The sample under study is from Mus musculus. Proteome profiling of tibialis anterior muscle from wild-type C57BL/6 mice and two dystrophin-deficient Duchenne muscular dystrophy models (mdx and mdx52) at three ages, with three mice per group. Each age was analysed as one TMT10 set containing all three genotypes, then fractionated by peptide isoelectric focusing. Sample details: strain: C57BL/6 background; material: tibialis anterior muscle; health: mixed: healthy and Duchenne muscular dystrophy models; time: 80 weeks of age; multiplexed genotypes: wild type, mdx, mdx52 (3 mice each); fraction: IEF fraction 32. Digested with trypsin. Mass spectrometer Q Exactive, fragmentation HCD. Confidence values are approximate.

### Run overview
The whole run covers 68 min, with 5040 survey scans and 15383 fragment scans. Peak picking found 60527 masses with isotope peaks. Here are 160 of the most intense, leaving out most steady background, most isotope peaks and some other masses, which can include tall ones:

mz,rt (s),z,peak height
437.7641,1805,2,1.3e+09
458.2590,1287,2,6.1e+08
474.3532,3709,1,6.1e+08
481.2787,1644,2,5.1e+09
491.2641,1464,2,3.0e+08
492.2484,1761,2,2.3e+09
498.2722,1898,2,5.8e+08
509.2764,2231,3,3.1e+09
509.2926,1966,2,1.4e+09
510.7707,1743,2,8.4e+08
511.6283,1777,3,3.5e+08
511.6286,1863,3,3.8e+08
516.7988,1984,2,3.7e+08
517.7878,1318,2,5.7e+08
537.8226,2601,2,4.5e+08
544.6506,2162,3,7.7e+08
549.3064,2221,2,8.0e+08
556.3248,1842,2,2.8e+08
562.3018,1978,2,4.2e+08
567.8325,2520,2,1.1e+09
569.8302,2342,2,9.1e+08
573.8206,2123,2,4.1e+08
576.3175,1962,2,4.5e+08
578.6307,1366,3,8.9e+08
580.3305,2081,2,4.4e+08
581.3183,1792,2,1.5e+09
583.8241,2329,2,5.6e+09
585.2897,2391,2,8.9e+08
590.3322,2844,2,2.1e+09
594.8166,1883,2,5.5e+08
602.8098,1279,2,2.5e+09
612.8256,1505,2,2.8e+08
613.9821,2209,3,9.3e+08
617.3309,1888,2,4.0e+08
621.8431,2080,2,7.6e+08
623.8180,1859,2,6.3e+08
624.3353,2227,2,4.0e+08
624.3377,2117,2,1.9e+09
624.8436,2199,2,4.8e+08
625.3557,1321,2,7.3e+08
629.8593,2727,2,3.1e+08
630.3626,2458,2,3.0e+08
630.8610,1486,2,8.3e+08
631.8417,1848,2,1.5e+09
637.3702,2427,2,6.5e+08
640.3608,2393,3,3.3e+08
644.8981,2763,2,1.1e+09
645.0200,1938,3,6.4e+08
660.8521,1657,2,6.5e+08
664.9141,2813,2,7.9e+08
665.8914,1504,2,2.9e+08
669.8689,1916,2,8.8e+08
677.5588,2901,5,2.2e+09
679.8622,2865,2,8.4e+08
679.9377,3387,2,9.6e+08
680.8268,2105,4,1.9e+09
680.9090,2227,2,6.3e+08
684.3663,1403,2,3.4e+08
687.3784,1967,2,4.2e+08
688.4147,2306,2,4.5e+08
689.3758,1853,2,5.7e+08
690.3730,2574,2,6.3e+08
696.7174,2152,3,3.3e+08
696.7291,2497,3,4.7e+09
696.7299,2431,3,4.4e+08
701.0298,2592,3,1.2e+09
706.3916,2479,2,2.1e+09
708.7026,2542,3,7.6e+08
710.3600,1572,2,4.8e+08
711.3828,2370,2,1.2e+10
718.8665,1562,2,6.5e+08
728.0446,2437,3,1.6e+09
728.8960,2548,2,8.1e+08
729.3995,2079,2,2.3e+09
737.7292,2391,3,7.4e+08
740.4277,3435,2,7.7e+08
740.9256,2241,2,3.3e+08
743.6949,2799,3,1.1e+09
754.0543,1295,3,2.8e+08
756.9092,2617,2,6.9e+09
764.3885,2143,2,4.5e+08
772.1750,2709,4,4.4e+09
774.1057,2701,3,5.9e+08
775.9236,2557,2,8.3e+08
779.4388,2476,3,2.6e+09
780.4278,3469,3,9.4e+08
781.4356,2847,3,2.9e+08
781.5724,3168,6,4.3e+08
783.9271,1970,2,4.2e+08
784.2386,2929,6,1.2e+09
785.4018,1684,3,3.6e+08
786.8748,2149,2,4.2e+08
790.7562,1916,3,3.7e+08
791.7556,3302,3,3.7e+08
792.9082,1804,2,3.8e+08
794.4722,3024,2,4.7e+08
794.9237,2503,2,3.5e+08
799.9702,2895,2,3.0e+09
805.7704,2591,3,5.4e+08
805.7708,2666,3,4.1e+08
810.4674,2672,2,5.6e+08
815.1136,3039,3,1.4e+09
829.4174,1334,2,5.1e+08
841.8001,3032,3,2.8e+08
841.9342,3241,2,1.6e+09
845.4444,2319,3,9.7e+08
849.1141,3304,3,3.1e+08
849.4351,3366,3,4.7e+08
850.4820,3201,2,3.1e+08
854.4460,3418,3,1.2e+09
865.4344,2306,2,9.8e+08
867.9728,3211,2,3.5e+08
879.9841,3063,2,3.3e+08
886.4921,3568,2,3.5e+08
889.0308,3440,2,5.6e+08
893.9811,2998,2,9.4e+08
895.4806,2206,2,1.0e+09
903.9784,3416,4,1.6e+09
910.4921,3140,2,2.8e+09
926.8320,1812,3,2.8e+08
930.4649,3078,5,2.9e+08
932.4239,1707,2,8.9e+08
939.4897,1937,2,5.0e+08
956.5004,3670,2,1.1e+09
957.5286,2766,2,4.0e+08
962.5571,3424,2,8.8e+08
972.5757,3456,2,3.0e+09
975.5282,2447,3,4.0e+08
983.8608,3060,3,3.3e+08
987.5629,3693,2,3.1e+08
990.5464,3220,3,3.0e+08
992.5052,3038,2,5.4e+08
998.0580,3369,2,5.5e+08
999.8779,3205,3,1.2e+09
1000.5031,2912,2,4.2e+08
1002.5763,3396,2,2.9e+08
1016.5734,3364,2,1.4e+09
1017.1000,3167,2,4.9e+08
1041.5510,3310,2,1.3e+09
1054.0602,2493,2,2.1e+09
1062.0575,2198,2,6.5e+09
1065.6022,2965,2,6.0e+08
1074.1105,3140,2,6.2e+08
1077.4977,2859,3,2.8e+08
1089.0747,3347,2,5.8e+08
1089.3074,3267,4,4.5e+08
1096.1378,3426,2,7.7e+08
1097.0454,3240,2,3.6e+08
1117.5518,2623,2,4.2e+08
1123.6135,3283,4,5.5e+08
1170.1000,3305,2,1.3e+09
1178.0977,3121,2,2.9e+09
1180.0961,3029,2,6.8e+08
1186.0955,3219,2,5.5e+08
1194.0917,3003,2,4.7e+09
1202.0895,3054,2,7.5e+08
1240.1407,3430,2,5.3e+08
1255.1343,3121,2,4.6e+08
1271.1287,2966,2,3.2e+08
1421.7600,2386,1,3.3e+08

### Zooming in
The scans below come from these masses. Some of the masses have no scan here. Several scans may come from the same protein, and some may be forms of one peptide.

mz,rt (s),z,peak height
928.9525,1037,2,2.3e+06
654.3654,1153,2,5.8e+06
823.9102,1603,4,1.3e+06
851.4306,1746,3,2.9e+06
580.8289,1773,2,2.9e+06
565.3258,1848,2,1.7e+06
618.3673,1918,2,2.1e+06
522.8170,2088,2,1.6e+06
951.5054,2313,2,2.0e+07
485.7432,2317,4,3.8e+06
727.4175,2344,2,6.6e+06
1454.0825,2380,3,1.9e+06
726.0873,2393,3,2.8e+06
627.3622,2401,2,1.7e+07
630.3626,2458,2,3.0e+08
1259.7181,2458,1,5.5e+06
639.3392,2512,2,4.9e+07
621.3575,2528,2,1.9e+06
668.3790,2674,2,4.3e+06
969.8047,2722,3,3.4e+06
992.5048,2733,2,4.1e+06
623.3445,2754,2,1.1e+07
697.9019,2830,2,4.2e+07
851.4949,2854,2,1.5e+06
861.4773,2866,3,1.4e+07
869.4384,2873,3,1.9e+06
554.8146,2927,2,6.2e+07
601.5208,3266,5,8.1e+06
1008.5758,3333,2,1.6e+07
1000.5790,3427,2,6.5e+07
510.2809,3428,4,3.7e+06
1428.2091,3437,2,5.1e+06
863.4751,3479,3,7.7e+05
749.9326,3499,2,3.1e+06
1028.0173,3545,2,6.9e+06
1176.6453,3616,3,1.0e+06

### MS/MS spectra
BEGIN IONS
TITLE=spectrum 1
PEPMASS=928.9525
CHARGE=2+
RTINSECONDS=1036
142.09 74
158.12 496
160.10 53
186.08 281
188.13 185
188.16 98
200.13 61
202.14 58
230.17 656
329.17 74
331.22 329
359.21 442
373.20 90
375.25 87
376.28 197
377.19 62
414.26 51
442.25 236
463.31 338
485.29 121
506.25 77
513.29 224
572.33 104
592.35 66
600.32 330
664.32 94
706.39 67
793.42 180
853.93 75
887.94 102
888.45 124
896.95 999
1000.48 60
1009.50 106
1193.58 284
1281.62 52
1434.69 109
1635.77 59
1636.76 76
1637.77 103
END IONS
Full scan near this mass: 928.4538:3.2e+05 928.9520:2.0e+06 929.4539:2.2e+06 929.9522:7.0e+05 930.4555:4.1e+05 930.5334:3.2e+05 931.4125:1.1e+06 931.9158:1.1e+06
Interpretation: (+229.16)-EM(+15.99)ASPSSESNESK(+229.16)
Probability correct: 0.99
Fragment annotation: 230.17 whole tag, 331.22 a1, 359.21 b1, 376.28 y1, 442.25 b2-CH4SO, 463.31 y2, 506.25 b2, 513.29 b3-CH4SO, 592.35 y3, 600.32 b4-CH4SO, 664.32 b4, 706.39 y4, 793.42 y5, 896.95 prec-CH4SO(2+), 1000.48 b8-CH4SO, 1009.50 y7, 1193.58 y9, 1434.69 y12-CH4SO

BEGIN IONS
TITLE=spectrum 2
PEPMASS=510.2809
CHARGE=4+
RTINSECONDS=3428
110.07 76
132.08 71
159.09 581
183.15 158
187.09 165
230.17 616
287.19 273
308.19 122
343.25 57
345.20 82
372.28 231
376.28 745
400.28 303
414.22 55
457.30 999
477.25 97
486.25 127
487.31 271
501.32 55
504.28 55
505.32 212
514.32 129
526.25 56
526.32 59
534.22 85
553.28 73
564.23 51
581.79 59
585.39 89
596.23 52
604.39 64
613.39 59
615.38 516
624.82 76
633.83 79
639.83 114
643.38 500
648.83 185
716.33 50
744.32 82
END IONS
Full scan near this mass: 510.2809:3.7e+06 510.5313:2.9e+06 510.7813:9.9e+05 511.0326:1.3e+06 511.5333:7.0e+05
Interpretation: (+229.16)-GIGWVPIDSLEVEK(+229.16), carrying a calcium ion in place of two protons (+37.947 Da) at an undetermined site
Probability correct: 0.90
Fragment annotation: 159.09 immonium W, 230.17 whole tag, 287.19 b1, 372.28 a2, 376.28 y1, 400.28 b2, 457.30 b3, 477.25 y6-H2O(2+), 486.25 y6(2+), 487.31 y2-H2O, 505.32 y2, 604.39 y3, 615.38 a4, 639.83 y9-H2O(2+), 643.38 b4, 648.83 y9(2+)

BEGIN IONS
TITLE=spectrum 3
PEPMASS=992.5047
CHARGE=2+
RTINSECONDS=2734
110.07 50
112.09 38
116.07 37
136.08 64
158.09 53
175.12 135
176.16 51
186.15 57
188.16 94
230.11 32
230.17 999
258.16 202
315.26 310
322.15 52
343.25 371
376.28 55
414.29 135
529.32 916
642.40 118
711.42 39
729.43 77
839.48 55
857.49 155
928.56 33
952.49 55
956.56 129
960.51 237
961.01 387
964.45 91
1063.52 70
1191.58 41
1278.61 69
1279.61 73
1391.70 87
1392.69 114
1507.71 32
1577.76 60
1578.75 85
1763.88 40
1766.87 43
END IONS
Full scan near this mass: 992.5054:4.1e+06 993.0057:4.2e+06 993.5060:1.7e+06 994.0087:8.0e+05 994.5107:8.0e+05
Interpretation: (+229.16)-IADISQVYTQNAEM(+15.99)R
Probability correct: 0.99
Fragment annotation: 112.09 immonium R-NH3, 136.08 immonium Y, 158.09 y1-NH3, 175.12 y1, 230.11 internal TQ, 230.17 whole tag, 258.16 y2-CH4SO, 315.26 a1, 322.15 y2, 343.25 b1, 414.29 b2, 529.32 b3, 642.40 b4, 711.42 b5-H2O, 729.43 b5, 839.48 b6-H2O, 857.49 b6, 928.56 a7, 956.56 b7, 960.51 prec-CH4SO(2+), 961.01 prec-CH4SO(2+) iso1, 964.45 y8-CH4SO, 1063.52 y9-CH4SO, 1191.58 y10-CH4SO, 1278.61 y11-CH4SO, 1279.61 y11-CH4SO iso1, 1391.70 y12-CH4SO, 1392.69 y12-CH4SO iso1, 1577.76 y14-CH4SO, 1578.75 y14-CH4SO iso1

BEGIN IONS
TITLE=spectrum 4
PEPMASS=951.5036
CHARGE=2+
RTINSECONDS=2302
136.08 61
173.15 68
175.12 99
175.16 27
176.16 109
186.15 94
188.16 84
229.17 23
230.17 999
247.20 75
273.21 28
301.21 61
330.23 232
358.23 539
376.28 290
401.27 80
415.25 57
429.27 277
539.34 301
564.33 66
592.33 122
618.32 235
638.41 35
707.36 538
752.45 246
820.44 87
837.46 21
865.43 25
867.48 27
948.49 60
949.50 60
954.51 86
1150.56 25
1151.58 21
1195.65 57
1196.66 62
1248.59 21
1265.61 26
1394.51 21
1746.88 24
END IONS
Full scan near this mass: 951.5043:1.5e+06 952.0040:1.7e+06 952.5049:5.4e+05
Interpretation: (+229.16)-QAYDLQSDNVYK(+229.16)
Probability correct: 0.99
Fragment annotation: 136.08 immonium Y, 230.17 whole tag, 330.23 a1, 358.23 b1, 376.28 y1, 401.27 a2, 429.27 b2, 539.34 y2, 564.33 a3, 592.33 b3, 638.41 y3, 707.36 b4, 752.45 y4, 820.44 b5, 867.48 y5, 948.49 b6, 949.50 b6 iso1, 954.51 y6, 1150.56 b8, 1195.65 y8, 1196.66 y8 iso1

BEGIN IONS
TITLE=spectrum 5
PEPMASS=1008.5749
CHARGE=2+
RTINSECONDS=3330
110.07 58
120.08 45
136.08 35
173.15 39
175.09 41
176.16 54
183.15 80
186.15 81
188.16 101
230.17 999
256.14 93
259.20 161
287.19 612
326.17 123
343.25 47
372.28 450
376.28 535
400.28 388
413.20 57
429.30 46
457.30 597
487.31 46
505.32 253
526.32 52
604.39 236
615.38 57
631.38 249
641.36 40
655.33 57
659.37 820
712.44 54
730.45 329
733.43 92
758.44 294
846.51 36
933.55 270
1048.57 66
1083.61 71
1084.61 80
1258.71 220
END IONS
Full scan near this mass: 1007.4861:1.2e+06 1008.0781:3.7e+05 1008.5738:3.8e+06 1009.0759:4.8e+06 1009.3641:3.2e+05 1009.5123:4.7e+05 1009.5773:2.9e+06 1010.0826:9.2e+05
Compared with scan 2, the neutral mass is about 21.96 Da lighter. Shared peaks include scan 2's b1, b2, b3, y1, y2 and y3.
Interpretation: (+229.16)-GIGW(+15.99)VPIDSLEVEK(+229.16)
Probability correct: 0.90
Fragment annotation: 230.17 whole tag, 259.20 a1, 287.19 b1, 326.17 internal PID, 372.28 a2, 376.28 y1, 400.28 b2, 413.20 internal PIDS, 429.30 a3, 457.30 b3, 487.31 y2-H2O, 505.32 y2, 604.39 y3, 631.38 a4, 641.36 b4-H2O, 655.33 internal PIDSLE, 659.37 b4, 730.45 a5, 733.43 y4, 758.44 b5, 846.51 y5, 933.55 y6, 1048.57 y7, 1083.61 b8, 1084.61 b8 iso1, 1258.71 y9

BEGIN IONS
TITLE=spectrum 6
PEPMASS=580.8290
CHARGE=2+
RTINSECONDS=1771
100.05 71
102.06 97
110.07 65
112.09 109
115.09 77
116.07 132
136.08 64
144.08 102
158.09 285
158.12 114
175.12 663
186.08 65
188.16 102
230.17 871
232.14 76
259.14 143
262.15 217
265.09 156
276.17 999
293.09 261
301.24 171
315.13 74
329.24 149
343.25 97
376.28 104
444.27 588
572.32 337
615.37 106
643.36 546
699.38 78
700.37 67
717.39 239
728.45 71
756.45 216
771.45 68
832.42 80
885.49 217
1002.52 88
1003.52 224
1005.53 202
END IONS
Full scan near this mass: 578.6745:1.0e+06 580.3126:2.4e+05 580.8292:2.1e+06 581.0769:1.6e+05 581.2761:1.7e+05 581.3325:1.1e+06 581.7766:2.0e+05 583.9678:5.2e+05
Interpretation: (+229.16)-VDQALETR
Probability correct: 0.99
Fragment annotation: 102.06 immonium E, 112.09 immonium R-NH3, 158.09 y1-NH3, 175.12 y1, 230.17 whole tag, 259.14 y2-NH3, 276.17 y2, 301.24 a1, 315.13 internal DQA, 329.24 b1, 444.27 b2, 572.32 b3, 615.37 a4, 643.36 b4, 699.38 y6-H2O, 700.37 y6-NH3, 717.39 y6, 728.45 a5, 756.45 b5, 832.42 y7, 885.49 b6

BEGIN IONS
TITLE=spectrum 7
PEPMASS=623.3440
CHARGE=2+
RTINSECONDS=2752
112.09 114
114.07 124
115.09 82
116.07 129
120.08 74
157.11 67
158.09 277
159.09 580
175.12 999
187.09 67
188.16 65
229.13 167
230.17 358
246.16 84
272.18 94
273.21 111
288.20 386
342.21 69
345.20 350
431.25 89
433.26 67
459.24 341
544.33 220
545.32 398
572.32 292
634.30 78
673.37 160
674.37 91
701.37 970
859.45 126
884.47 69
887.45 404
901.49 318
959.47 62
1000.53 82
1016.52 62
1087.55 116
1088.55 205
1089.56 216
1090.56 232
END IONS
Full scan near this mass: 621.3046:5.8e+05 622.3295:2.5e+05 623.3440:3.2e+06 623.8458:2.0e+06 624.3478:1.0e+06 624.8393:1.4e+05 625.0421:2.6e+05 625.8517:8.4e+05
Interpretation: (+229.16)-DNLEWLAR
Probability correct: 0.99
Fragment annotation: 112.09 immonium R-NH3, 157.11 y1-H2O, 158.09 y1-NH3, 159.09 immonium W, 175.12 y1, 229.13 y2-NH3, 230.17 whole tag, 246.16 y2, 342.21 y3-NH3, 345.20 b1, 431.25 a2, 459.24 b2, 544.33 a3, 545.32 y4, 572.32 b3, 673.37 a4, 674.37 y5, 701.37 b4, 859.45 a5, 884.47 y7-NH3, 887.45 b5, 901.49 y7, 1000.53 b6

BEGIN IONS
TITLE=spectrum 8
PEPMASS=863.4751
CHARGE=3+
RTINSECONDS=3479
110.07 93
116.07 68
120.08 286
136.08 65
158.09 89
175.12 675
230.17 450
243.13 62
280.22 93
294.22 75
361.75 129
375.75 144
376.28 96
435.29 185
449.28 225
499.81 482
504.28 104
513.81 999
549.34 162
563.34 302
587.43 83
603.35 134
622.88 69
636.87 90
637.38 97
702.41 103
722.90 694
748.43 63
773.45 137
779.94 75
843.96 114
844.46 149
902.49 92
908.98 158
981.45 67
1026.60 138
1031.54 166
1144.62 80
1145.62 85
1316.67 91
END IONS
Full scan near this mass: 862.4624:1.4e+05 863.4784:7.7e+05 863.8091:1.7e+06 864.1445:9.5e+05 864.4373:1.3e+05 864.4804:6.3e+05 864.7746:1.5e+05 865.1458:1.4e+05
Interpretation: (+229.16)-K(+229.16)YFEVFGDIEEAVVITDR
Probability correct: 0.99
Fragment annotation: 120.08 immonium F, 136.08 immonium Y, 158.09 y1-NH3, 175.12 y1, 230.17 whole tag, 243.13 internal IE, 294.22 b1(2+), 375.75 b2(2+), 449.28 b3(2+), 504.28 y4, 513.81 b4(2+), 563.34 b5(2+), 587.43 b1, 603.35 y5, 636.87 b6(2+), 637.38 b6(2+) iso1, 702.41 y6, 722.90 b8(2+), 773.45 y7, 843.96 b10(2+), 844.46 b10(2+) iso1, 902.49 y8, 1026.60 b4, 1031.54 y9, 1144.62 y10, 1145.62 y10 iso1, 1316.67 y12

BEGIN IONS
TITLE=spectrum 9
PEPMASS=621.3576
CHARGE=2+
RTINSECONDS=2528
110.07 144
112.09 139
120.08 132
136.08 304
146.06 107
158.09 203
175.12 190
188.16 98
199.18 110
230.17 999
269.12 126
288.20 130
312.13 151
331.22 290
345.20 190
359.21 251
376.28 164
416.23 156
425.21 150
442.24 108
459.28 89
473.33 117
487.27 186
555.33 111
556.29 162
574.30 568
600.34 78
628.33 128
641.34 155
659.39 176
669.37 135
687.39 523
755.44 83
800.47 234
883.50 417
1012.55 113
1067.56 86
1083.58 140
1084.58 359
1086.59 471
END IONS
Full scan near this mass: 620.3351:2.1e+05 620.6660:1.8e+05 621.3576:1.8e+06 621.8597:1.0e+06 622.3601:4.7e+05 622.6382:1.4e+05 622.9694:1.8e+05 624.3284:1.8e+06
Interpretation: (+229.16)-EGASILLD(-18.01)GR
Probability correct: 0.85
Fragment annotation: 112.09 immonium R-NH3, 158.09 y1-NH3, 175.12 y1, 230.17 whole tag, 312.13 y3-NH3, 331.22 a1, 359.21 b1, 416.23 b2, 425.21 y4-NH3, 442.24 y4, 459.28 a3, 487.27 b3, 555.33 y5, 556.29 b4-H2O, 574.30 b4, 659.39 a5, 669.37 b5-H2O, 687.39 b5, 755.44 y7, 800.47 b6, 883.50 y9

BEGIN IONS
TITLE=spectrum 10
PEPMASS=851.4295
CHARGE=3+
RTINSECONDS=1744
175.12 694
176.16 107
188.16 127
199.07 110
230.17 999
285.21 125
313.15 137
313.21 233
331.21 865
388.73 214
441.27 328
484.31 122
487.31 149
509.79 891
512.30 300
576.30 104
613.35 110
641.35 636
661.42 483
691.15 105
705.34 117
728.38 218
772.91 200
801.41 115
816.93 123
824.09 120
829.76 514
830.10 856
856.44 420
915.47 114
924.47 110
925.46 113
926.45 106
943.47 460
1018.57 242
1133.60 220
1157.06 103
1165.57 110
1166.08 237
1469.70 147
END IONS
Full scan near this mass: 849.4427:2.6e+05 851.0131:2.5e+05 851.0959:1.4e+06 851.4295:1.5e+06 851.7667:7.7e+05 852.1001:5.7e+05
Interpretation: (+229.16)-M(+15.99)QAESQSPTNVDLEDK(+229.16)ER selected as M+1
Probability correct: 0.85
Fragment annotation: 175.12 y1, 230.17 whole tag, 313.15 internal QSP, 331.21 y3(2+), 388.73 y4(2+), 441.27 b2-CH4SO, 509.79 y6(2+), 512.30 b3-CH4SO, 576.30 b3, 641.35 b4-CH4SO, 661.42 y3, 705.34 b4, 728.38 b5-CH4SO, 772.91 y11(2+), 829.76 prec-CH4SO(3+), 830.10 prec-CH4SO(3+) iso1, 856.44 b6-CH4SO, 943.47 b7-CH4SO, 1018.57 y6, 1133.60 y7, 1469.70 b12-CH4SO

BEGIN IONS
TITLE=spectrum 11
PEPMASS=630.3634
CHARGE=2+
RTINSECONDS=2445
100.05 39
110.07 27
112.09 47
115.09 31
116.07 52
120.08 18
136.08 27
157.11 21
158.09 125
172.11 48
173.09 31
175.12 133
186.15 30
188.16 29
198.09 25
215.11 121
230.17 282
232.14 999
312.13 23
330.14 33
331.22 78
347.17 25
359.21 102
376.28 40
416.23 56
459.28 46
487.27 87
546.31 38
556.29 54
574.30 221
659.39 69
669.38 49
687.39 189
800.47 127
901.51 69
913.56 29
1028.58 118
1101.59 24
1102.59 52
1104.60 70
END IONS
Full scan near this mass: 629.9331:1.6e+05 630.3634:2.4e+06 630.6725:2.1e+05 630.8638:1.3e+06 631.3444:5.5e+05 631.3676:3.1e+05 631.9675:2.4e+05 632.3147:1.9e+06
Compared with scan 9, this peptide measures about 18.01 Da heavier. Recurring here: that scan's b1, b2, b3, b4, b5, b6 and y1. Moved by the same mass: that scan's y9 to 901.51.
Interpretation: (+229.16)-EGASILLDGR
Probability correct: 0.99
Fragment annotation: 112.09 immonium R-NH3, 157.11 y1-H2O, 158.09 y1-NH3, 175.12 y1, 215.11 y2-NH3, 230.17 whole tag, 232.14 y2, 330.14 y3-NH3, 331.22 a1, 347.17 y3, 359.21 b1, 416.23 b2, 459.28 a3, 487.27 b3, 546.31 a4, 556.29 b4-H2O, 574.30 b4, 659.39 a5, 669.38 b5-H2O, 687.39 b5, 800.47 b6, 901.51 y9, 913.56 b7, 1028.58 b8

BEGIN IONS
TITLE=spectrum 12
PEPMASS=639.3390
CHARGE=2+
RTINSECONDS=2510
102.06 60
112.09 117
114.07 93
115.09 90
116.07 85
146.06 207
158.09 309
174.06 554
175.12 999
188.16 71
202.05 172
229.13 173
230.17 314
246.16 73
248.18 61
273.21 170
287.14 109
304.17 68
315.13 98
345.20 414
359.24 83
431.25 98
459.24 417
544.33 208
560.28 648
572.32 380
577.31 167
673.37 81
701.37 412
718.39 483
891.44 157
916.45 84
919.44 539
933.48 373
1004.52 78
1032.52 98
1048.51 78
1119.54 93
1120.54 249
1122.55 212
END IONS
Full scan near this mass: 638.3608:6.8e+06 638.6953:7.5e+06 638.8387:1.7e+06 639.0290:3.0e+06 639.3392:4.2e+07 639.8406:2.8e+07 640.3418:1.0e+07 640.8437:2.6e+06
Against scan 7, the neutral mass is about 31.99 Da heavier. Recurring here: scan 7's b1, b2, b3, b4, y1 and y2. Shifted by that mass: that scan's b5 to 919.44, b6 to 1032.52, y4 to 577.31, y7 to 933.48.
Interpretation: (+229.16)-DNLEW(+31.99)LAR
Probability correct: 0.90
Fragment annotation: 102.06 immonium E, 112.09 immonium R-NH3, 158.09 y1-NH3, 175.12 y1, 229.13 y2-NH3, 230.17 whole tag, 246.16 y2, 345.20 b1, 359.24 y3, 431.25 a2, 459.24 b2, 544.33 a3, 560.28 y4-NH3, 572.32 b3, 577.31 y4, 673.37 a4, 701.37 b4, 891.44 a5, 916.45 y7-NH3, 919.44 b5, 933.48 y7, 1004.52 a6, 1032.52 b6

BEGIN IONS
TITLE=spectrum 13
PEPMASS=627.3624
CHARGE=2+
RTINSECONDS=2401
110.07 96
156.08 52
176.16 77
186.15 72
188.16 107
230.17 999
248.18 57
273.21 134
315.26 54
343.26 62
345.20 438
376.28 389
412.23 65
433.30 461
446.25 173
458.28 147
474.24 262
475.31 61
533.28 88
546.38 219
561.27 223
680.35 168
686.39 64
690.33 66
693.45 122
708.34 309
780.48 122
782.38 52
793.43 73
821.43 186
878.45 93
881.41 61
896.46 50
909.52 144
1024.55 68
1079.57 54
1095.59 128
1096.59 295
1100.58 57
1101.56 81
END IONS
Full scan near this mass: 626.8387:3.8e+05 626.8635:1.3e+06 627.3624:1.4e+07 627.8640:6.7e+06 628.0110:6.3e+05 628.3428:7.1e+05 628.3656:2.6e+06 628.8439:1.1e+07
Interpretation: (+229.16)-DESFLGK(+229.16)
Probability correct: 0.99
Fragment annotation: 230.17 whole tag, 345.20 b1, 376.28 y1, 433.30 y2, 446.25 a2, 474.24 b2, 533.28 a3, 546.38 y3, 561.27 b3, 680.35 a4, 690.33 b4-H2O, 693.45 y4, 708.34 b4, 780.48 y5, 793.43 a5, 821.43 b5, 878.45 b6, 909.52 y6

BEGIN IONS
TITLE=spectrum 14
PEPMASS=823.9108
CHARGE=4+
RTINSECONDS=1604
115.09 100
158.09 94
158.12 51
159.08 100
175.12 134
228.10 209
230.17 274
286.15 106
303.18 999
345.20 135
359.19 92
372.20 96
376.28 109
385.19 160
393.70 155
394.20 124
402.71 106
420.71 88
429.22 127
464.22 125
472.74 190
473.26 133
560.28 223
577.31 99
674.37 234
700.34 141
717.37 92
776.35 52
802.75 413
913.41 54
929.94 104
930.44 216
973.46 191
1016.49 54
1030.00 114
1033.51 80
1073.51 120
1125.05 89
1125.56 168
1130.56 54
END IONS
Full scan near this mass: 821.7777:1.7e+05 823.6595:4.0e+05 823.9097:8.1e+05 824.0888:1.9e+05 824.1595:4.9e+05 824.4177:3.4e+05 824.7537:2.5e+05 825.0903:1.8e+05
Interpretation: (+229.16)-DQ(+0.98)SRSASALSISGGEEK(+229.16)SEHSEAADQR selected as M+1
Probability correct: 0.90
Fragment annotation: 158.09 y1-NH3, 159.08 internal SA, 175.12 y1, 230.17 whole tag, 286.15 y2-NH3, 303.18 y2, 345.20 b1, 359.19 b4(2+), 393.70 b5-H2O(2+), 394.20 b5-NH3(2+), 402.71 b5(2+), 429.22 b6-H2O(2+), 472.74 b7-H2O(2+), 560.28 y5, 700.34 b4-NH3, 717.37 b4, 776.35 y7, 913.41 y8, 929.94 y15(2+), 930.44 y15(2+) iso1, 973.46 y16(2+), 1016.49 b8-NH3, 1030.00 y17(2+), 1033.51 b8, 1073.51 y18(2+)

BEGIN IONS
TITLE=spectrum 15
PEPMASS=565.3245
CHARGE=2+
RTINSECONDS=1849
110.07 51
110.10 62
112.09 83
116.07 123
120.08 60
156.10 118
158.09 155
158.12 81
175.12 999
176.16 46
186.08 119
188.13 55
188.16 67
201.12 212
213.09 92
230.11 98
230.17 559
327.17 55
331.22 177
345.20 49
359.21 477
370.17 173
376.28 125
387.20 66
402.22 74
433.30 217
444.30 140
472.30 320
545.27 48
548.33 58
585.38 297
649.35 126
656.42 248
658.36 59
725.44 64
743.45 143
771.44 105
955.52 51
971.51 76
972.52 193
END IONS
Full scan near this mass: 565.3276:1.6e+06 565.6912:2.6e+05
Interpretation: (+229.16)-EILASPDR
Probability correct: 0.99
Fragment annotation: 112.09 immonium R-NH3, 158.09 y1-NH3, 175.12 y1, 213.09 internal PD, 230.17 whole tag, 331.22 a1, 359.21 b1, 370.17 y3-NH3, 387.20 y3, 444.30 a2, 472.30 b2, 545.27 y5, 585.38 b3, 656.42 b4, 658.36 y6, 725.44 b5-H2O, 743.45 b5, 771.44 y7

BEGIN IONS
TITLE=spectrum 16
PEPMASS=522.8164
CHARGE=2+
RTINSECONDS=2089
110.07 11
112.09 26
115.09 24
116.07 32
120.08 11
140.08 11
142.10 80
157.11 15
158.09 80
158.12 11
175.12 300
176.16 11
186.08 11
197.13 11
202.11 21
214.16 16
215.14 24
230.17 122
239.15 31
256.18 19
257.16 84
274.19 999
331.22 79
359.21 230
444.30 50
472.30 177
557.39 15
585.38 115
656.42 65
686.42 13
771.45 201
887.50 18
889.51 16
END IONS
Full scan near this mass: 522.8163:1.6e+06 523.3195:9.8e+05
Interpretation: (+229.16)-EIIADVR
Probability correct: 0.99
Fragment annotation: 112.09 immonium R-NH3, 157.11 y1-H2O, 158.09 y1-NH3, 175.12 y1, 230.17 whole tag, 256.18 y2-H2O, 257.16 y2-NH3, 274.19 y2, 331.22 a1, 359.21 b1, 444.30 a2, 472.30 b2, 557.39 a3, 585.38 b3, 656.42 b4, 686.42 y6, 771.45 b5

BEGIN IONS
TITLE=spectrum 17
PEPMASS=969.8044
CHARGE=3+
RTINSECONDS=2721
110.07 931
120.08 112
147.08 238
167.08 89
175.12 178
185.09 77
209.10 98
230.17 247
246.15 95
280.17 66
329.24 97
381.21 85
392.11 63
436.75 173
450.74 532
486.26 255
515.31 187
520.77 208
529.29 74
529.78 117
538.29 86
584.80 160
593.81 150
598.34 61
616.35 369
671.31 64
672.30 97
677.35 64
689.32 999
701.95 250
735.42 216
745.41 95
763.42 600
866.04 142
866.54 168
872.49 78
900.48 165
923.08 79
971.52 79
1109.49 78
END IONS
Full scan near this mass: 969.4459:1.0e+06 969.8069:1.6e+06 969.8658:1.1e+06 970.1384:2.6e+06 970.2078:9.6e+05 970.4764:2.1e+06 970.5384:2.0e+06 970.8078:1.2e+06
Interpretation: (+229.16)-VGETFHASQPSLTVDGFTDPSNSER
Probability correct: 0.90
Fragment annotation: 110.07 immonium H, 120.08 immonium F, 167.08 internal PS-H2O, 175.12 y1, 185.09 internal PS, 209.10 internal HA, 230.17 whole tag, 329.24 b1, 450.74 b6(2+), 486.26 b7(2+), 515.31 b3, 520.77 b8-H2O(2+), 529.78 b8(2+), 584.80 b9-H2O(2+), 593.81 b9(2+), 598.34 b4-H2O, 616.35 b4, 671.31 y6-H2O, 672.30 y6-NH3, 689.32 y6, 735.42 a5, 745.41 b5-H2O, 763.42 b5, 872.49 a6, 900.48 b6, 971.52 b7, 1109.49 y10

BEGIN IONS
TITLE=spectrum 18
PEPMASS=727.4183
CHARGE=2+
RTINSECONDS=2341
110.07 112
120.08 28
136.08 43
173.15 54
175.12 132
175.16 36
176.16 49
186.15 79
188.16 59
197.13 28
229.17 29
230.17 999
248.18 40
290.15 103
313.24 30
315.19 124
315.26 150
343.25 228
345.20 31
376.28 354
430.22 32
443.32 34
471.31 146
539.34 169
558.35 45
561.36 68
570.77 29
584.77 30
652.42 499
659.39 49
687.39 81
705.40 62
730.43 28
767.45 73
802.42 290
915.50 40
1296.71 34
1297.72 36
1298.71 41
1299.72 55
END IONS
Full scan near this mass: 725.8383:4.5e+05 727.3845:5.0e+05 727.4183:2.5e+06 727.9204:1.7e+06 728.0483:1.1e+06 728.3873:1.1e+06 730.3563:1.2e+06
Interpretation: (+229.16)-LQSEN(+0.98)LYK(+229.16)
Probability correct: 0.99
Fragment annotation: 136.08 immonium Y, 230.17 whole tag, 315.26 a1, 343.25 b1, 376.28 y1, 443.32 a2, 471.31 b2, 539.34 y2, 558.35 b3, 652.42 y3, 659.39 a4, 687.39 b4, 767.45 y4, 802.42 b5, 915.50 b6

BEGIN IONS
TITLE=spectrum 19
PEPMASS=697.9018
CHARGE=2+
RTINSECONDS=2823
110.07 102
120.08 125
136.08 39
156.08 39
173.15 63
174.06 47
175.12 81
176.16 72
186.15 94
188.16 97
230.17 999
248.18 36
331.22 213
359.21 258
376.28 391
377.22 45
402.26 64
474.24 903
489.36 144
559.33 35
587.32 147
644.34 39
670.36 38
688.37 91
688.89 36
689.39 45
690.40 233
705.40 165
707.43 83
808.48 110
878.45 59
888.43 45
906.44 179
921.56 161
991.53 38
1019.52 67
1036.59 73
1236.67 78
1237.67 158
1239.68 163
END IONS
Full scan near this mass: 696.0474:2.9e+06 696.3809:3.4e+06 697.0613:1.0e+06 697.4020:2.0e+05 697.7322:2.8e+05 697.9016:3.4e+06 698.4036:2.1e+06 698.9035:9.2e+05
Interpretation: (+229.16)-EDLTW(+31.99)LK(+229.16)
Probability correct: 0.90
Fragment annotation: 230.17 whole tag, 331.22 a1, 359.21 b1, 376.28 y1, 474.24 b2, 489.36 y2, 559.33 a3, 587.32 b3, 670.36 b4-H2O, 688.37 b4, 688.89 prec-H2O(2+), 689.39 prec-NH3(2+), 690.40 y3-NH3, 707.43 y3, 808.48 y4, 878.45 a5, 888.43 b5-H2O, 906.44 b5, 921.56 y5, 991.53 a6, 1019.52 b6, 1036.59 y6

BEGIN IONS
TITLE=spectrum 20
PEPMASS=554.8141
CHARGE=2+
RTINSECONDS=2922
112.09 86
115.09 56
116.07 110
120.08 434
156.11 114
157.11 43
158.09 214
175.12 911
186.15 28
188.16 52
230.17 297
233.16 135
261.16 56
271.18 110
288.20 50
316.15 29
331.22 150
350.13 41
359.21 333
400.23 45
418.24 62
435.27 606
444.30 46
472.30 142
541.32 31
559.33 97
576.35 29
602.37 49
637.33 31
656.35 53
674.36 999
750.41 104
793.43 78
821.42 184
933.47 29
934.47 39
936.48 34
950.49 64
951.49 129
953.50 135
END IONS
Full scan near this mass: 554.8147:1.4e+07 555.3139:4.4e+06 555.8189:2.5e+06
Interpretation: (+229.16)-ELSDFLR
Probability correct: 0.90
Next best: (+229.16)-EISDFLR, probability 0.10
Fragment annotation for the first candidate: 112.09 immonium R-NH3, 120.08 immonium F, 157.11 y1-H2O, 158.09 y1-NH3, 175.12 y1, 230.17 whole tag, 233.16 internal FL-CO, 261.16 internal FL, 271.18 y2-NH3, 288.20 y2, 316.15 internal LSD, 331.22 a1, 350.13 internal SDF, 359.21 b1, 418.24 y3-NH3, 435.27 y3, 444.30 a2, 472.30 b2, 541.32 b3-H2O, 559.33 b3, 637.33 y5, 656.35 b4-H2O, 674.36 b4, 750.41 y6, 793.43 a5, 821.42 b5

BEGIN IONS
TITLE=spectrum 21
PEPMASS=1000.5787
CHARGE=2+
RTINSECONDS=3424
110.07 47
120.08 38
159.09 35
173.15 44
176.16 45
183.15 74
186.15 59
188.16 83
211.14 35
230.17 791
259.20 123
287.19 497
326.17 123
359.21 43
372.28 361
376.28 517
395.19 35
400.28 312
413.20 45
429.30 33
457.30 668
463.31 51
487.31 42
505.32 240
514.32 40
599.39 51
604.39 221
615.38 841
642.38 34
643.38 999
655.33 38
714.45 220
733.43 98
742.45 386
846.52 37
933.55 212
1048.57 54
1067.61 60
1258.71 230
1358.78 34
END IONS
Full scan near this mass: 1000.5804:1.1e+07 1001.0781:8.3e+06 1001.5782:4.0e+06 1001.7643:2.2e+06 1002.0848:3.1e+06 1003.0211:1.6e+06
Relative to scan 5, this peptide measures about 15.99 Da lighter. Recurring here: scan 5's y1, y2, y3, y4, y5, y6, y7 and y9. Shifted by that mass: scan 5's b4 to 643.38, b5 to 742.45, b8 to 1067.61.
Interpretation: (+229.16)-GIGWVPIDSLEVEK(+229.16)
Probability correct: 0.99
Fragment annotation: 159.09 immonium W, 183.15 internal PI-CO, 211.14 internal PI, 230.17 whole tag, 259.20 a1, 287.19 b1, 326.17 internal PID, 372.28 a2, 376.28 y1, 400.28 b2, 413.20 internal PIDS, 429.30 a3, 457.30 b3, 487.31 y2-H2O, 505.32 y2, 604.39 y3, 615.38 a4, 643.38 b4, 655.33 internal PIDSLE, 714.45 a5, 733.43 y4, 742.45 b5, 846.52 y5, 933.55 y6, 1048.57 y7, 1067.61 b8, 1258.71 y9

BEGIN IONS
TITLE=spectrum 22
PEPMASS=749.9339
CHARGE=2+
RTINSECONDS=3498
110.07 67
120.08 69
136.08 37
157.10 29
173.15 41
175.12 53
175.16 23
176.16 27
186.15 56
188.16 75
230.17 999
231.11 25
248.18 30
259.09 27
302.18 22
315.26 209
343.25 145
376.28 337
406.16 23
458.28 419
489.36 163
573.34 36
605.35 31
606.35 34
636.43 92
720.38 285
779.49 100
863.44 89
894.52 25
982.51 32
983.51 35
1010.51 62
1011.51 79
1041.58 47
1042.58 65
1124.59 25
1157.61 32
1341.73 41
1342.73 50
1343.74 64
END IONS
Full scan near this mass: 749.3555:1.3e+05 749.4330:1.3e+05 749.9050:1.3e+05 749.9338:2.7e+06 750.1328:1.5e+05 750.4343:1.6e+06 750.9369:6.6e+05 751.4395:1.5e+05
Interpretation: (+229.16)-IDFDE(+14.02)FLK(+229.16)
Probability correct: 0.90
Fragment annotation: 120.08 immonium F, 230.17 whole tag, 259.09 internal DE(+14.02), 315.26 a1, 343.25 b1, 376.28 y1, 406.16 internal FDE(+14.02), 458.28 b2, 489.36 y2, 605.35 b3, 636.43 y3, 720.38 b4, 779.49 y4, 863.44 b5, 894.52 y5, 982.51 a6, 983.51 a6 iso1, 1010.51 b6, 1011.51 b6 iso1, 1041.58 y6

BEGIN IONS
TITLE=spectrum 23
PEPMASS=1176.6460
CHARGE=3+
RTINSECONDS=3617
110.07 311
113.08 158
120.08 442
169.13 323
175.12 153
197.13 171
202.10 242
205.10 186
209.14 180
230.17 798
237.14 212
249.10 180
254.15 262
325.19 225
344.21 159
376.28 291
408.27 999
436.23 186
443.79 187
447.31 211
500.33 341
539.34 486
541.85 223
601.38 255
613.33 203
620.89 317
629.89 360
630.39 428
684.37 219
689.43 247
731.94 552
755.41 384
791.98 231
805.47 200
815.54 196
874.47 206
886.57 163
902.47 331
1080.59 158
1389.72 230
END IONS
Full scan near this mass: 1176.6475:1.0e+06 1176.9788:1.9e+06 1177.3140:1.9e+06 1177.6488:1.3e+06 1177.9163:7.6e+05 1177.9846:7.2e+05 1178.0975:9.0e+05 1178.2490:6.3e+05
Interpretation: (+229.16)-K(+229.16)LDALTTGFGFPVGAATLADEVGVDVAQHVA
Probability correct: 0.60
Fragment annotation: 110.07 immonium H, 120.08 immonium F, 169.13 internal PV-CO, 197.13 internal PV, 209.14 internal HV-CO, 230.17 whole tag, 237.14 internal HV, 254.15 internal PVG, 325.19 internal PVGA, 408.27 b3(2+), 436.23 y4-H2O, 443.79 b4(2+), 500.33 b5(2+), 541.85 b6-H2O(2+), 601.38 b7(2+), 620.89 b8-H2O(2+), 629.89 b8(2+), 630.39 b8(2+) iso1, 731.94 b10(2+), 805.47 b11(2+), 815.54 b3, 886.57 b4, 902.47 y19-H2O(2+)

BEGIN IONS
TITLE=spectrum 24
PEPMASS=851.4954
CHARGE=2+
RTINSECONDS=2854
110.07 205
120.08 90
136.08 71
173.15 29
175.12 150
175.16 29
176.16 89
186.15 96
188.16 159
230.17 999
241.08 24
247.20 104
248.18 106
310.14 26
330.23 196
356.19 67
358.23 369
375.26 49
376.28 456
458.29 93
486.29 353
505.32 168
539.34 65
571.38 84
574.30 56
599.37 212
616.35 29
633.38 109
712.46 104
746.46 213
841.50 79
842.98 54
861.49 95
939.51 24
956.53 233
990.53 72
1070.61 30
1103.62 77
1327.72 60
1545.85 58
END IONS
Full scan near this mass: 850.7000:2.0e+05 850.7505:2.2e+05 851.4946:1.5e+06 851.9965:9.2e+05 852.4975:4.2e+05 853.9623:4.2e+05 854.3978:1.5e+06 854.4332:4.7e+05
Interpretation: (+229.16)-QQLLEDLQEK(+229.16)
Probability correct: 0.99
Fragment annotation: 230.17 whole tag, 330.23 a1, 358.23 b1, 376.28 y1, 458.29 a2, 486.29 b2, 505.32 y2, 571.38 a3, 599.37 b3, 616.35 y3-NH3, 633.38 y3, 712.46 b4, 746.46 y4, 841.50 b5, 842.98 prec-NH3(2+), 861.49 y5, 939.51 b6-NH3, 956.53 b6, 990.53 y6, 1103.62 y7, 1327.72 y9-NH3

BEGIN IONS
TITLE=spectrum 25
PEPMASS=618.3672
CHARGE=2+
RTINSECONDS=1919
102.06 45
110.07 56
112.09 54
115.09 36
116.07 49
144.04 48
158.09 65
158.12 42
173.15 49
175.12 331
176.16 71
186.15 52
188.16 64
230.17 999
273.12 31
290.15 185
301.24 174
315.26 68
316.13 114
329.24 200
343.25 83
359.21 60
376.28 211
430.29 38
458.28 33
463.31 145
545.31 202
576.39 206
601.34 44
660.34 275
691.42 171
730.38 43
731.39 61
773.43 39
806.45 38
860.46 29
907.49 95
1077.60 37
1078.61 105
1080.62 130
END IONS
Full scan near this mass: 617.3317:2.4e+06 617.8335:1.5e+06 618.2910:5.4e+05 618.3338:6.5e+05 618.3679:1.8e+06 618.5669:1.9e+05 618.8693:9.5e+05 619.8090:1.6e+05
Interpretation: (+229.16)-VTDDISK(+229.16)
Probability correct: 0.99
Fragment annotation: 230.17 whole tag, 301.24 a1, 329.24 b1, 376.28 y1, 430.29 b2, 463.31 y2, 545.31 b3, 576.39 y3, 660.34 b4, 691.42 y4, 773.43 b5, 806.45 y5, 860.46 b6, 907.49 y6

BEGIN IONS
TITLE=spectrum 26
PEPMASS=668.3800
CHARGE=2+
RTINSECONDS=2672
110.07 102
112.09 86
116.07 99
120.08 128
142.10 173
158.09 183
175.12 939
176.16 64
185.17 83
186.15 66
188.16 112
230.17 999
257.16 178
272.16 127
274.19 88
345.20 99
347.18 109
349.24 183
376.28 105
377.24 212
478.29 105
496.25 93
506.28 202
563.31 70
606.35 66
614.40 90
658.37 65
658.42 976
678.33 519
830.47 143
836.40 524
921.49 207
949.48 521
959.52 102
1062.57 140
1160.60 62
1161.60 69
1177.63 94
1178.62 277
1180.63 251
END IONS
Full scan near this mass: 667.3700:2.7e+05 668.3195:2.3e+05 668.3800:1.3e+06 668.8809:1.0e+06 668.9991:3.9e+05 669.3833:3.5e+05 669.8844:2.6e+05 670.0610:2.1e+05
Interpretation: (+229.16)-FEGDTGLIVR
Probability correct: 0.99
Fragment annotation: 112.09 immonium R-NH3, 120.08 immonium F, 158.09 y1-NH3, 175.12 y1, 230.17 whole tag, 257.16 y2-NH3, 272.16 internal TGL, 274.19 y2, 349.24 a1, 377.24 b1, 478.29 a2, 506.28 b2, 563.31 b3, 658.42 y6, 678.33 b4, 830.47 y8, 836.40 b6, 921.49 a7, 949.48 b7, 959.52 y9, 1062.57 b8

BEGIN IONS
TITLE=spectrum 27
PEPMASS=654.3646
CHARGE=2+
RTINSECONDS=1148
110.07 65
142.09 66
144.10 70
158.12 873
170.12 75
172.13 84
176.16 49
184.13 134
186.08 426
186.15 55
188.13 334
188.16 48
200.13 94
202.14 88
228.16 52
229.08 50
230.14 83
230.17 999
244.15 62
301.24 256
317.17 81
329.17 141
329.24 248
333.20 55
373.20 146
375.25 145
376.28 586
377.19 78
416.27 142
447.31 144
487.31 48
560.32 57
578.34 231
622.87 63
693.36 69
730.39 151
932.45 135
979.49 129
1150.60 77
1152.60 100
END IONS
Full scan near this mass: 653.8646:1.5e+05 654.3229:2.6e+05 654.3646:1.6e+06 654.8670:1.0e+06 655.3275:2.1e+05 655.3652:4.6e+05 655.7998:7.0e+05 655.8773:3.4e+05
Interpretation: (+229.16)-VSAQN(+0.98)SDK(+229.16)
Probability correct: 0.99
Fragment annotation: 230.17 whole tag, 301.24 a1, 329.24 b1, 376.28 y1, 416.27 b2, 487.31 b3, 560.32 y3-H2O, 578.34 y3, 693.36 y4, 730.39 b5, 932.45 b7, 979.49 y7

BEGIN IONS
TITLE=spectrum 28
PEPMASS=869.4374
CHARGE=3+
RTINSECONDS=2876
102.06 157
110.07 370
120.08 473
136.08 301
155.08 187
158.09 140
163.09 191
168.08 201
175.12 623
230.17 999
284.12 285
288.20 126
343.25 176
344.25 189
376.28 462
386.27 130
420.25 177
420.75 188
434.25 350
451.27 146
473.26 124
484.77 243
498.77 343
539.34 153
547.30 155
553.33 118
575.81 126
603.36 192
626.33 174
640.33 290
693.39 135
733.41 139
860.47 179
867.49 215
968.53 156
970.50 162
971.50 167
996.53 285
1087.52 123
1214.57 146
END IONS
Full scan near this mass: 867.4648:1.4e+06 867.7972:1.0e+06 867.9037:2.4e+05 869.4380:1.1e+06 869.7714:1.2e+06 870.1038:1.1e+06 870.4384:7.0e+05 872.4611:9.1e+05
Interpretation: (+229.16)-RPSPAEEPGELEDNYLEYLR
Probability correct: 0.99
Fragment annotation: 102.06 immonium E, 136.08 immonium Y, 158.09 y1-NH3, 175.12 y1, 230.17 whole tag, 284.12 internal EPG, 288.20 y2, 386.27 b1, 434.25 b6(2+), 451.27 y3, 498.77 b7(2+), 547.30 b8(2+), 553.33 b3-NH3, 575.81 b9(2+), 640.33 b10(2+), 693.39 y5, 867.49 b6, 968.53 a7, 970.50 y7, 971.50 y7 iso1, 996.53 b7, 1214.57 y9

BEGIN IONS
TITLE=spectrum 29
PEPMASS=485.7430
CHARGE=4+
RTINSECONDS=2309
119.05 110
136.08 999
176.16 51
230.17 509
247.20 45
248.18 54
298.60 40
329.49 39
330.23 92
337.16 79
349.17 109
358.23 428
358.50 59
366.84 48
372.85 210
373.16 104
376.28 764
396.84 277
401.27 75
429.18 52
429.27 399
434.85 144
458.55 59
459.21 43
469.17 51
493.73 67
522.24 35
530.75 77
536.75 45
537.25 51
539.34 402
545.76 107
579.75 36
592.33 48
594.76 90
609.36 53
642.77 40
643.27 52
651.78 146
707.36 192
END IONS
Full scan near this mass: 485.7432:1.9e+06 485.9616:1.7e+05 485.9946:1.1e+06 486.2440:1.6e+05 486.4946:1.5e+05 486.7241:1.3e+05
Compared with scan 4, the neutral mass is about 37.95 Da heavier. The peaks in common include that scan's b1, b2, b3, b4, y1 and y2.
Interpretation: (+229.16)-QAYDLQSDNVYK(+229.16) and a calcium ion in place of two protons (+37.947 Da), position not fixed by the fragments
Probability correct: 0.90
Fragment annotation: 136.08 immonium Y, 230.17 whole tag, 330.23 a1, 358.23 b1, 376.28 y1, 401.27 a2, 429.27 b2, 539.34 y2, 592.33 b3, 707.36 b4

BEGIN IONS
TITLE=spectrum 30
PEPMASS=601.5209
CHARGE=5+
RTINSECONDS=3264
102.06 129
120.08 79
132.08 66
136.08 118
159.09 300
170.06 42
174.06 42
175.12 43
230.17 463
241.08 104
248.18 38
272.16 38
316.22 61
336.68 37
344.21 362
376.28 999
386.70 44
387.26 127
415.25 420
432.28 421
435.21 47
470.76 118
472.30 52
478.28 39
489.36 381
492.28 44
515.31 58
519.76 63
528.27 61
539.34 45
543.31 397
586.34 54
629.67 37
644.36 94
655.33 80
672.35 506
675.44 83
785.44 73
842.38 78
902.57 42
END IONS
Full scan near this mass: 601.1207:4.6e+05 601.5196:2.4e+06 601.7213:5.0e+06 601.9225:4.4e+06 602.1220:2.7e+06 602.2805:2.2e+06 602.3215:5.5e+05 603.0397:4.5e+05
Interpretation: (+229.16)-NAQEILSDNVYK(+229.16)DDLNWLK(+229.16), carrying a calcium ion in place of two protons (+37.947 Da) at an undetermined site
Probability correct: 0.90
Fragment annotation: 102.06 immonium E, 136.08 immonium Y, 159.09 immonium W, 230.17 whole tag, 316.22 a1, 344.21 b1, 376.28 y1, 387.26 a2, 415.25 b2, 489.36 y2, 515.31 a3, 519.76 y6-NH3(2+), 528.27 y6(2+), 543.31 b3, 644.36 a4, 655.33 b4-NH3, 672.35 b4, 675.44 y3, 785.44 b5, 902.57 y5

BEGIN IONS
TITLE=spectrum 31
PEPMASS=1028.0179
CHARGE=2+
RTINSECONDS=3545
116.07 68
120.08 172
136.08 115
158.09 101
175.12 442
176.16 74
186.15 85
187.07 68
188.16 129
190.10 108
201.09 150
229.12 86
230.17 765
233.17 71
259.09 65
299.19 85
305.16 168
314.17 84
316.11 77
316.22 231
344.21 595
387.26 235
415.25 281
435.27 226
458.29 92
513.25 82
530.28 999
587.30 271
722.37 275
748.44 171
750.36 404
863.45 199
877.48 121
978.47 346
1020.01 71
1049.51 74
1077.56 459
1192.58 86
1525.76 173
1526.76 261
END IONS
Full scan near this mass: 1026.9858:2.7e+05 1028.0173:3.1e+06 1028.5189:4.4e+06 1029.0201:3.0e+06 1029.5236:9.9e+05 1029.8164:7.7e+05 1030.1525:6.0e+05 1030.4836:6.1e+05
Interpretation: (+229.16)-NADGYIDAEELAEIFR
Probability correct: 0.99
Fragment annotation: 120.08 immonium F, 136.08 immonium Y, 158.09 y1-NH3, 175.12 y1, 187.07 internal AD, 201.09 internal AE, 229.12 internal ID, 230.17 whole tag, 259.09 internal EE, 305.16 y2-NH3, 314.17 internal ELA, 316.11 internal DAE, 316.22 a1, 344.21 b1, 387.26 a2, 415.25 b2, 435.27 y3, 513.25 b3-NH3, 530.28 b3, 587.30 b4, 722.37 a5, 748.44 y6, 750.36 b5, 863.45 b6, 877.48 y7, 978.47 b7, 1049.51 b8, 1077.56 y9, 1192.58 y10, 1525.76 y13, 1526.76 y13 iso1

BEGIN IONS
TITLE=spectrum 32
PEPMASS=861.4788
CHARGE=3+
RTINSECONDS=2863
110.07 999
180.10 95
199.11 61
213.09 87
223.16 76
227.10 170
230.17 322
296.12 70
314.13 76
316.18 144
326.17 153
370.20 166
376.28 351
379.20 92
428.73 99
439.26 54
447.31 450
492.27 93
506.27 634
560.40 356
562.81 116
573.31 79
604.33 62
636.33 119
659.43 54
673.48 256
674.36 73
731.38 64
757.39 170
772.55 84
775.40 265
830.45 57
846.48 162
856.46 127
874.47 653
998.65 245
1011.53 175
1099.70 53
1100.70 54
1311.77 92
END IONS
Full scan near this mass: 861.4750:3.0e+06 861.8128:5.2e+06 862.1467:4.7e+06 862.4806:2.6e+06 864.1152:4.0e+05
Interpretation: (+229.16)-DK(+100.02)TTVHIM(+15.99)PDTPEVILAK(+229.16)
Probability correct: 0.90
Fragment annotation: 110.07 immonium H, 199.11 internal TP, 213.09 internal PD, 227.10 internal PE, 230.17 whole tag, 296.12 internal PDT-H2O, 314.13 internal PDT, 326.17 internal PEV, 376.28 y1, 379.20 b4-H2O(2+), 428.73 b5-H2O(2+), 439.26 internal PEVI, 447.31 y2, 506.27 b6(2+), 560.40 y3, 562.81 b7(2+), 573.31 b2, 636.33 b8(2+), 673.48 y4, 674.36 b3, 757.39 b4-H2O, 772.55 y5, 775.40 b4, 846.48 a5, 856.46 b5-H2O, 874.47 b5, 998.65 y7, 1011.53 b6, 1099.70 y8, 1100.70 y8 iso1, 1311.77 y10

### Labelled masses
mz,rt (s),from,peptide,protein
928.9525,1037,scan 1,(+229.16)-EM(+15.99)ASPSSESNESK(+229.16),Sec23ip
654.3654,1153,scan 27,(+229.16)-VSAQN(+0.98)SDK(+229.16),Neb
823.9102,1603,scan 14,(+229.16)-DQ(+0.98)SRSASALSISGGEEK(+229.16)SEHSEAADQR selected as M+1,Neb
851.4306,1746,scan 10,(+229.16)-M(+15.99)QAESQSPTNVDLEDK(+229.16)ER selected as M+1,Tnks1bp1
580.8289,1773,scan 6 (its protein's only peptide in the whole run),(+229.16)-VDQALETR,Itga7 (rests on one peptide)
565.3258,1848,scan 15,(+229.16)-EILASPDR,Tnks1bp1
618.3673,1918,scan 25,(+229.16)-VTDDISK(+229.16),Neb
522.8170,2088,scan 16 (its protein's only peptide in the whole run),(+229.16)-EIIADVR,Kidins220 (rests on one peptide)
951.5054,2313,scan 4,(+229.16)-QAYDLQSDNVYK(+229.16),Neb
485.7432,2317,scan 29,(+229.16)-QAYDLQSDNVYK(+229.16) with a calcium ion in place of two protons (+37.947 Da); the site is not settled,Neb
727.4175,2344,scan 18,(+229.16)-LQSEN(+0.98)LYK(+229.16),Neb
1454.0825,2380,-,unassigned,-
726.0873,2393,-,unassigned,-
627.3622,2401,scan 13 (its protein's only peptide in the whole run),(+229.16)-DESFLGK(+229.16),Parvb (rests on one peptide)
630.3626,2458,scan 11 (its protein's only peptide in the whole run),(+229.16)-EGASILLDGR,Aldh6a1 (rests on one peptide)
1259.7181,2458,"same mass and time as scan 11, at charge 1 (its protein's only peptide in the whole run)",(+229.16)-EGASILLDGR,Aldh6a1 (rests on one peptide)
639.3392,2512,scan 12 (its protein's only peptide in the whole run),(+229.16)-DNLEW(+31.99)LAR,Psmd1 (rests on one peptide)
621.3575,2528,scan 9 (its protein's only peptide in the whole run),(+229.16)-EGASILLD(-18.01)GR,Aldh6a1 (rests on one peptide)
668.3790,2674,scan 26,(+229.16)-FEGDTGLIVR,Supt5h
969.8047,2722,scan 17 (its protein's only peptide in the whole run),(+229.16)-VGETFHASQPSLTVDGFTDPSNSER,Smad2 (rests on one peptide)
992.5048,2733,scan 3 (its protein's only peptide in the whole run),(+229.16)-IADISQVYTQNAEM(+15.99)R,Psma6 (rests on one peptide)
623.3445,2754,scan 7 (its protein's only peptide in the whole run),(+229.16)-DNLEWLAR,Psmd1 (rests on one peptide)
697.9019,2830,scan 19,(+229.16)-EDLTW(+31.99)LK(+229.16),Neb
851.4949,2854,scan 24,(+229.16)-QQLLEDLQEK(+229.16),Pde4dip
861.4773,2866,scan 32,(+229.16)-DK(+100.02)TTVHIM(+15.99)PDTPEVILAK(+229.16),Neb
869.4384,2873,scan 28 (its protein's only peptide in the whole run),(+229.16)-RPSPAEEPGELEDNYLEYLR,Fhip1b (rests on one peptide)
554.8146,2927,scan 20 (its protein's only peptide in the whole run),(+229.16)-ELSDFLR,Bzw2 (or a close relative) (rests on one peptide)
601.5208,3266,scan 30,(+229.16)-NAQEILSDNVYK(+229.16)DDLNWLK(+229.16) with a calcium ion in place of two protons (+37.947 Da); the site is not settled,Neb
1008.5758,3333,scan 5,(+229.16)-GIGW(+15.99)VPIDSLEVEK(+229.16),Neb
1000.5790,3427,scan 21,(+229.16)-GIGWVPIDSLEVEK(+229.16),Neb
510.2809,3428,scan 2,"(+229.16)-GIGWVPIDSLEVEK(+229.16), carrying a calcium ion in place of two protons (+37.947 Da) at an undetermined site",Neb
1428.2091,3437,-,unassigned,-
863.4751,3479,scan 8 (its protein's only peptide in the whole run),(+229.16)-K(+229.16)YFEVFGDIEEAVVITDR,Rbm24 (rests on one peptide)
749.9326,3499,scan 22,(+229.16)-IDFDE(+14.02)FLK(+229.16),Tnnc2
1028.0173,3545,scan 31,(+229.16)-NADGYIDAEELAEIFR,Tnnc2
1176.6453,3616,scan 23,(+229.16)-K(+229.16)LDALTTGFGFPVGAATLADEVGVDVAQHVA (uncertain),"Hadha, if the peptide is right"

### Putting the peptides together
- Scans 2, 4, 5, 14, 18, 19, 21, 25, 27, 29, 30 and 32: 9 peptides of Nebulin (Neb, A0A571BF58). These scans cover residues 691-698, 1685-1698, 2640-2651, 2725-2742, 5313-5331, 5668-5675, 6016-6022, 6062-6068 and 7388-7414 of its 7523 residues.
- Scans 10 and 15: 2 peptides of 182 kDa tankyrase-1-binding protein (Tnks1bp1, P58871). These scans cover residues 174-181 and 1057-1074 of its 1720 residues.
- Scans 22 and 31: 2 peptides of Troponin C, skeletal muscle (Tnnc2, P20801). These scans cover residues 106-121 and 147-154 of its 160 residues.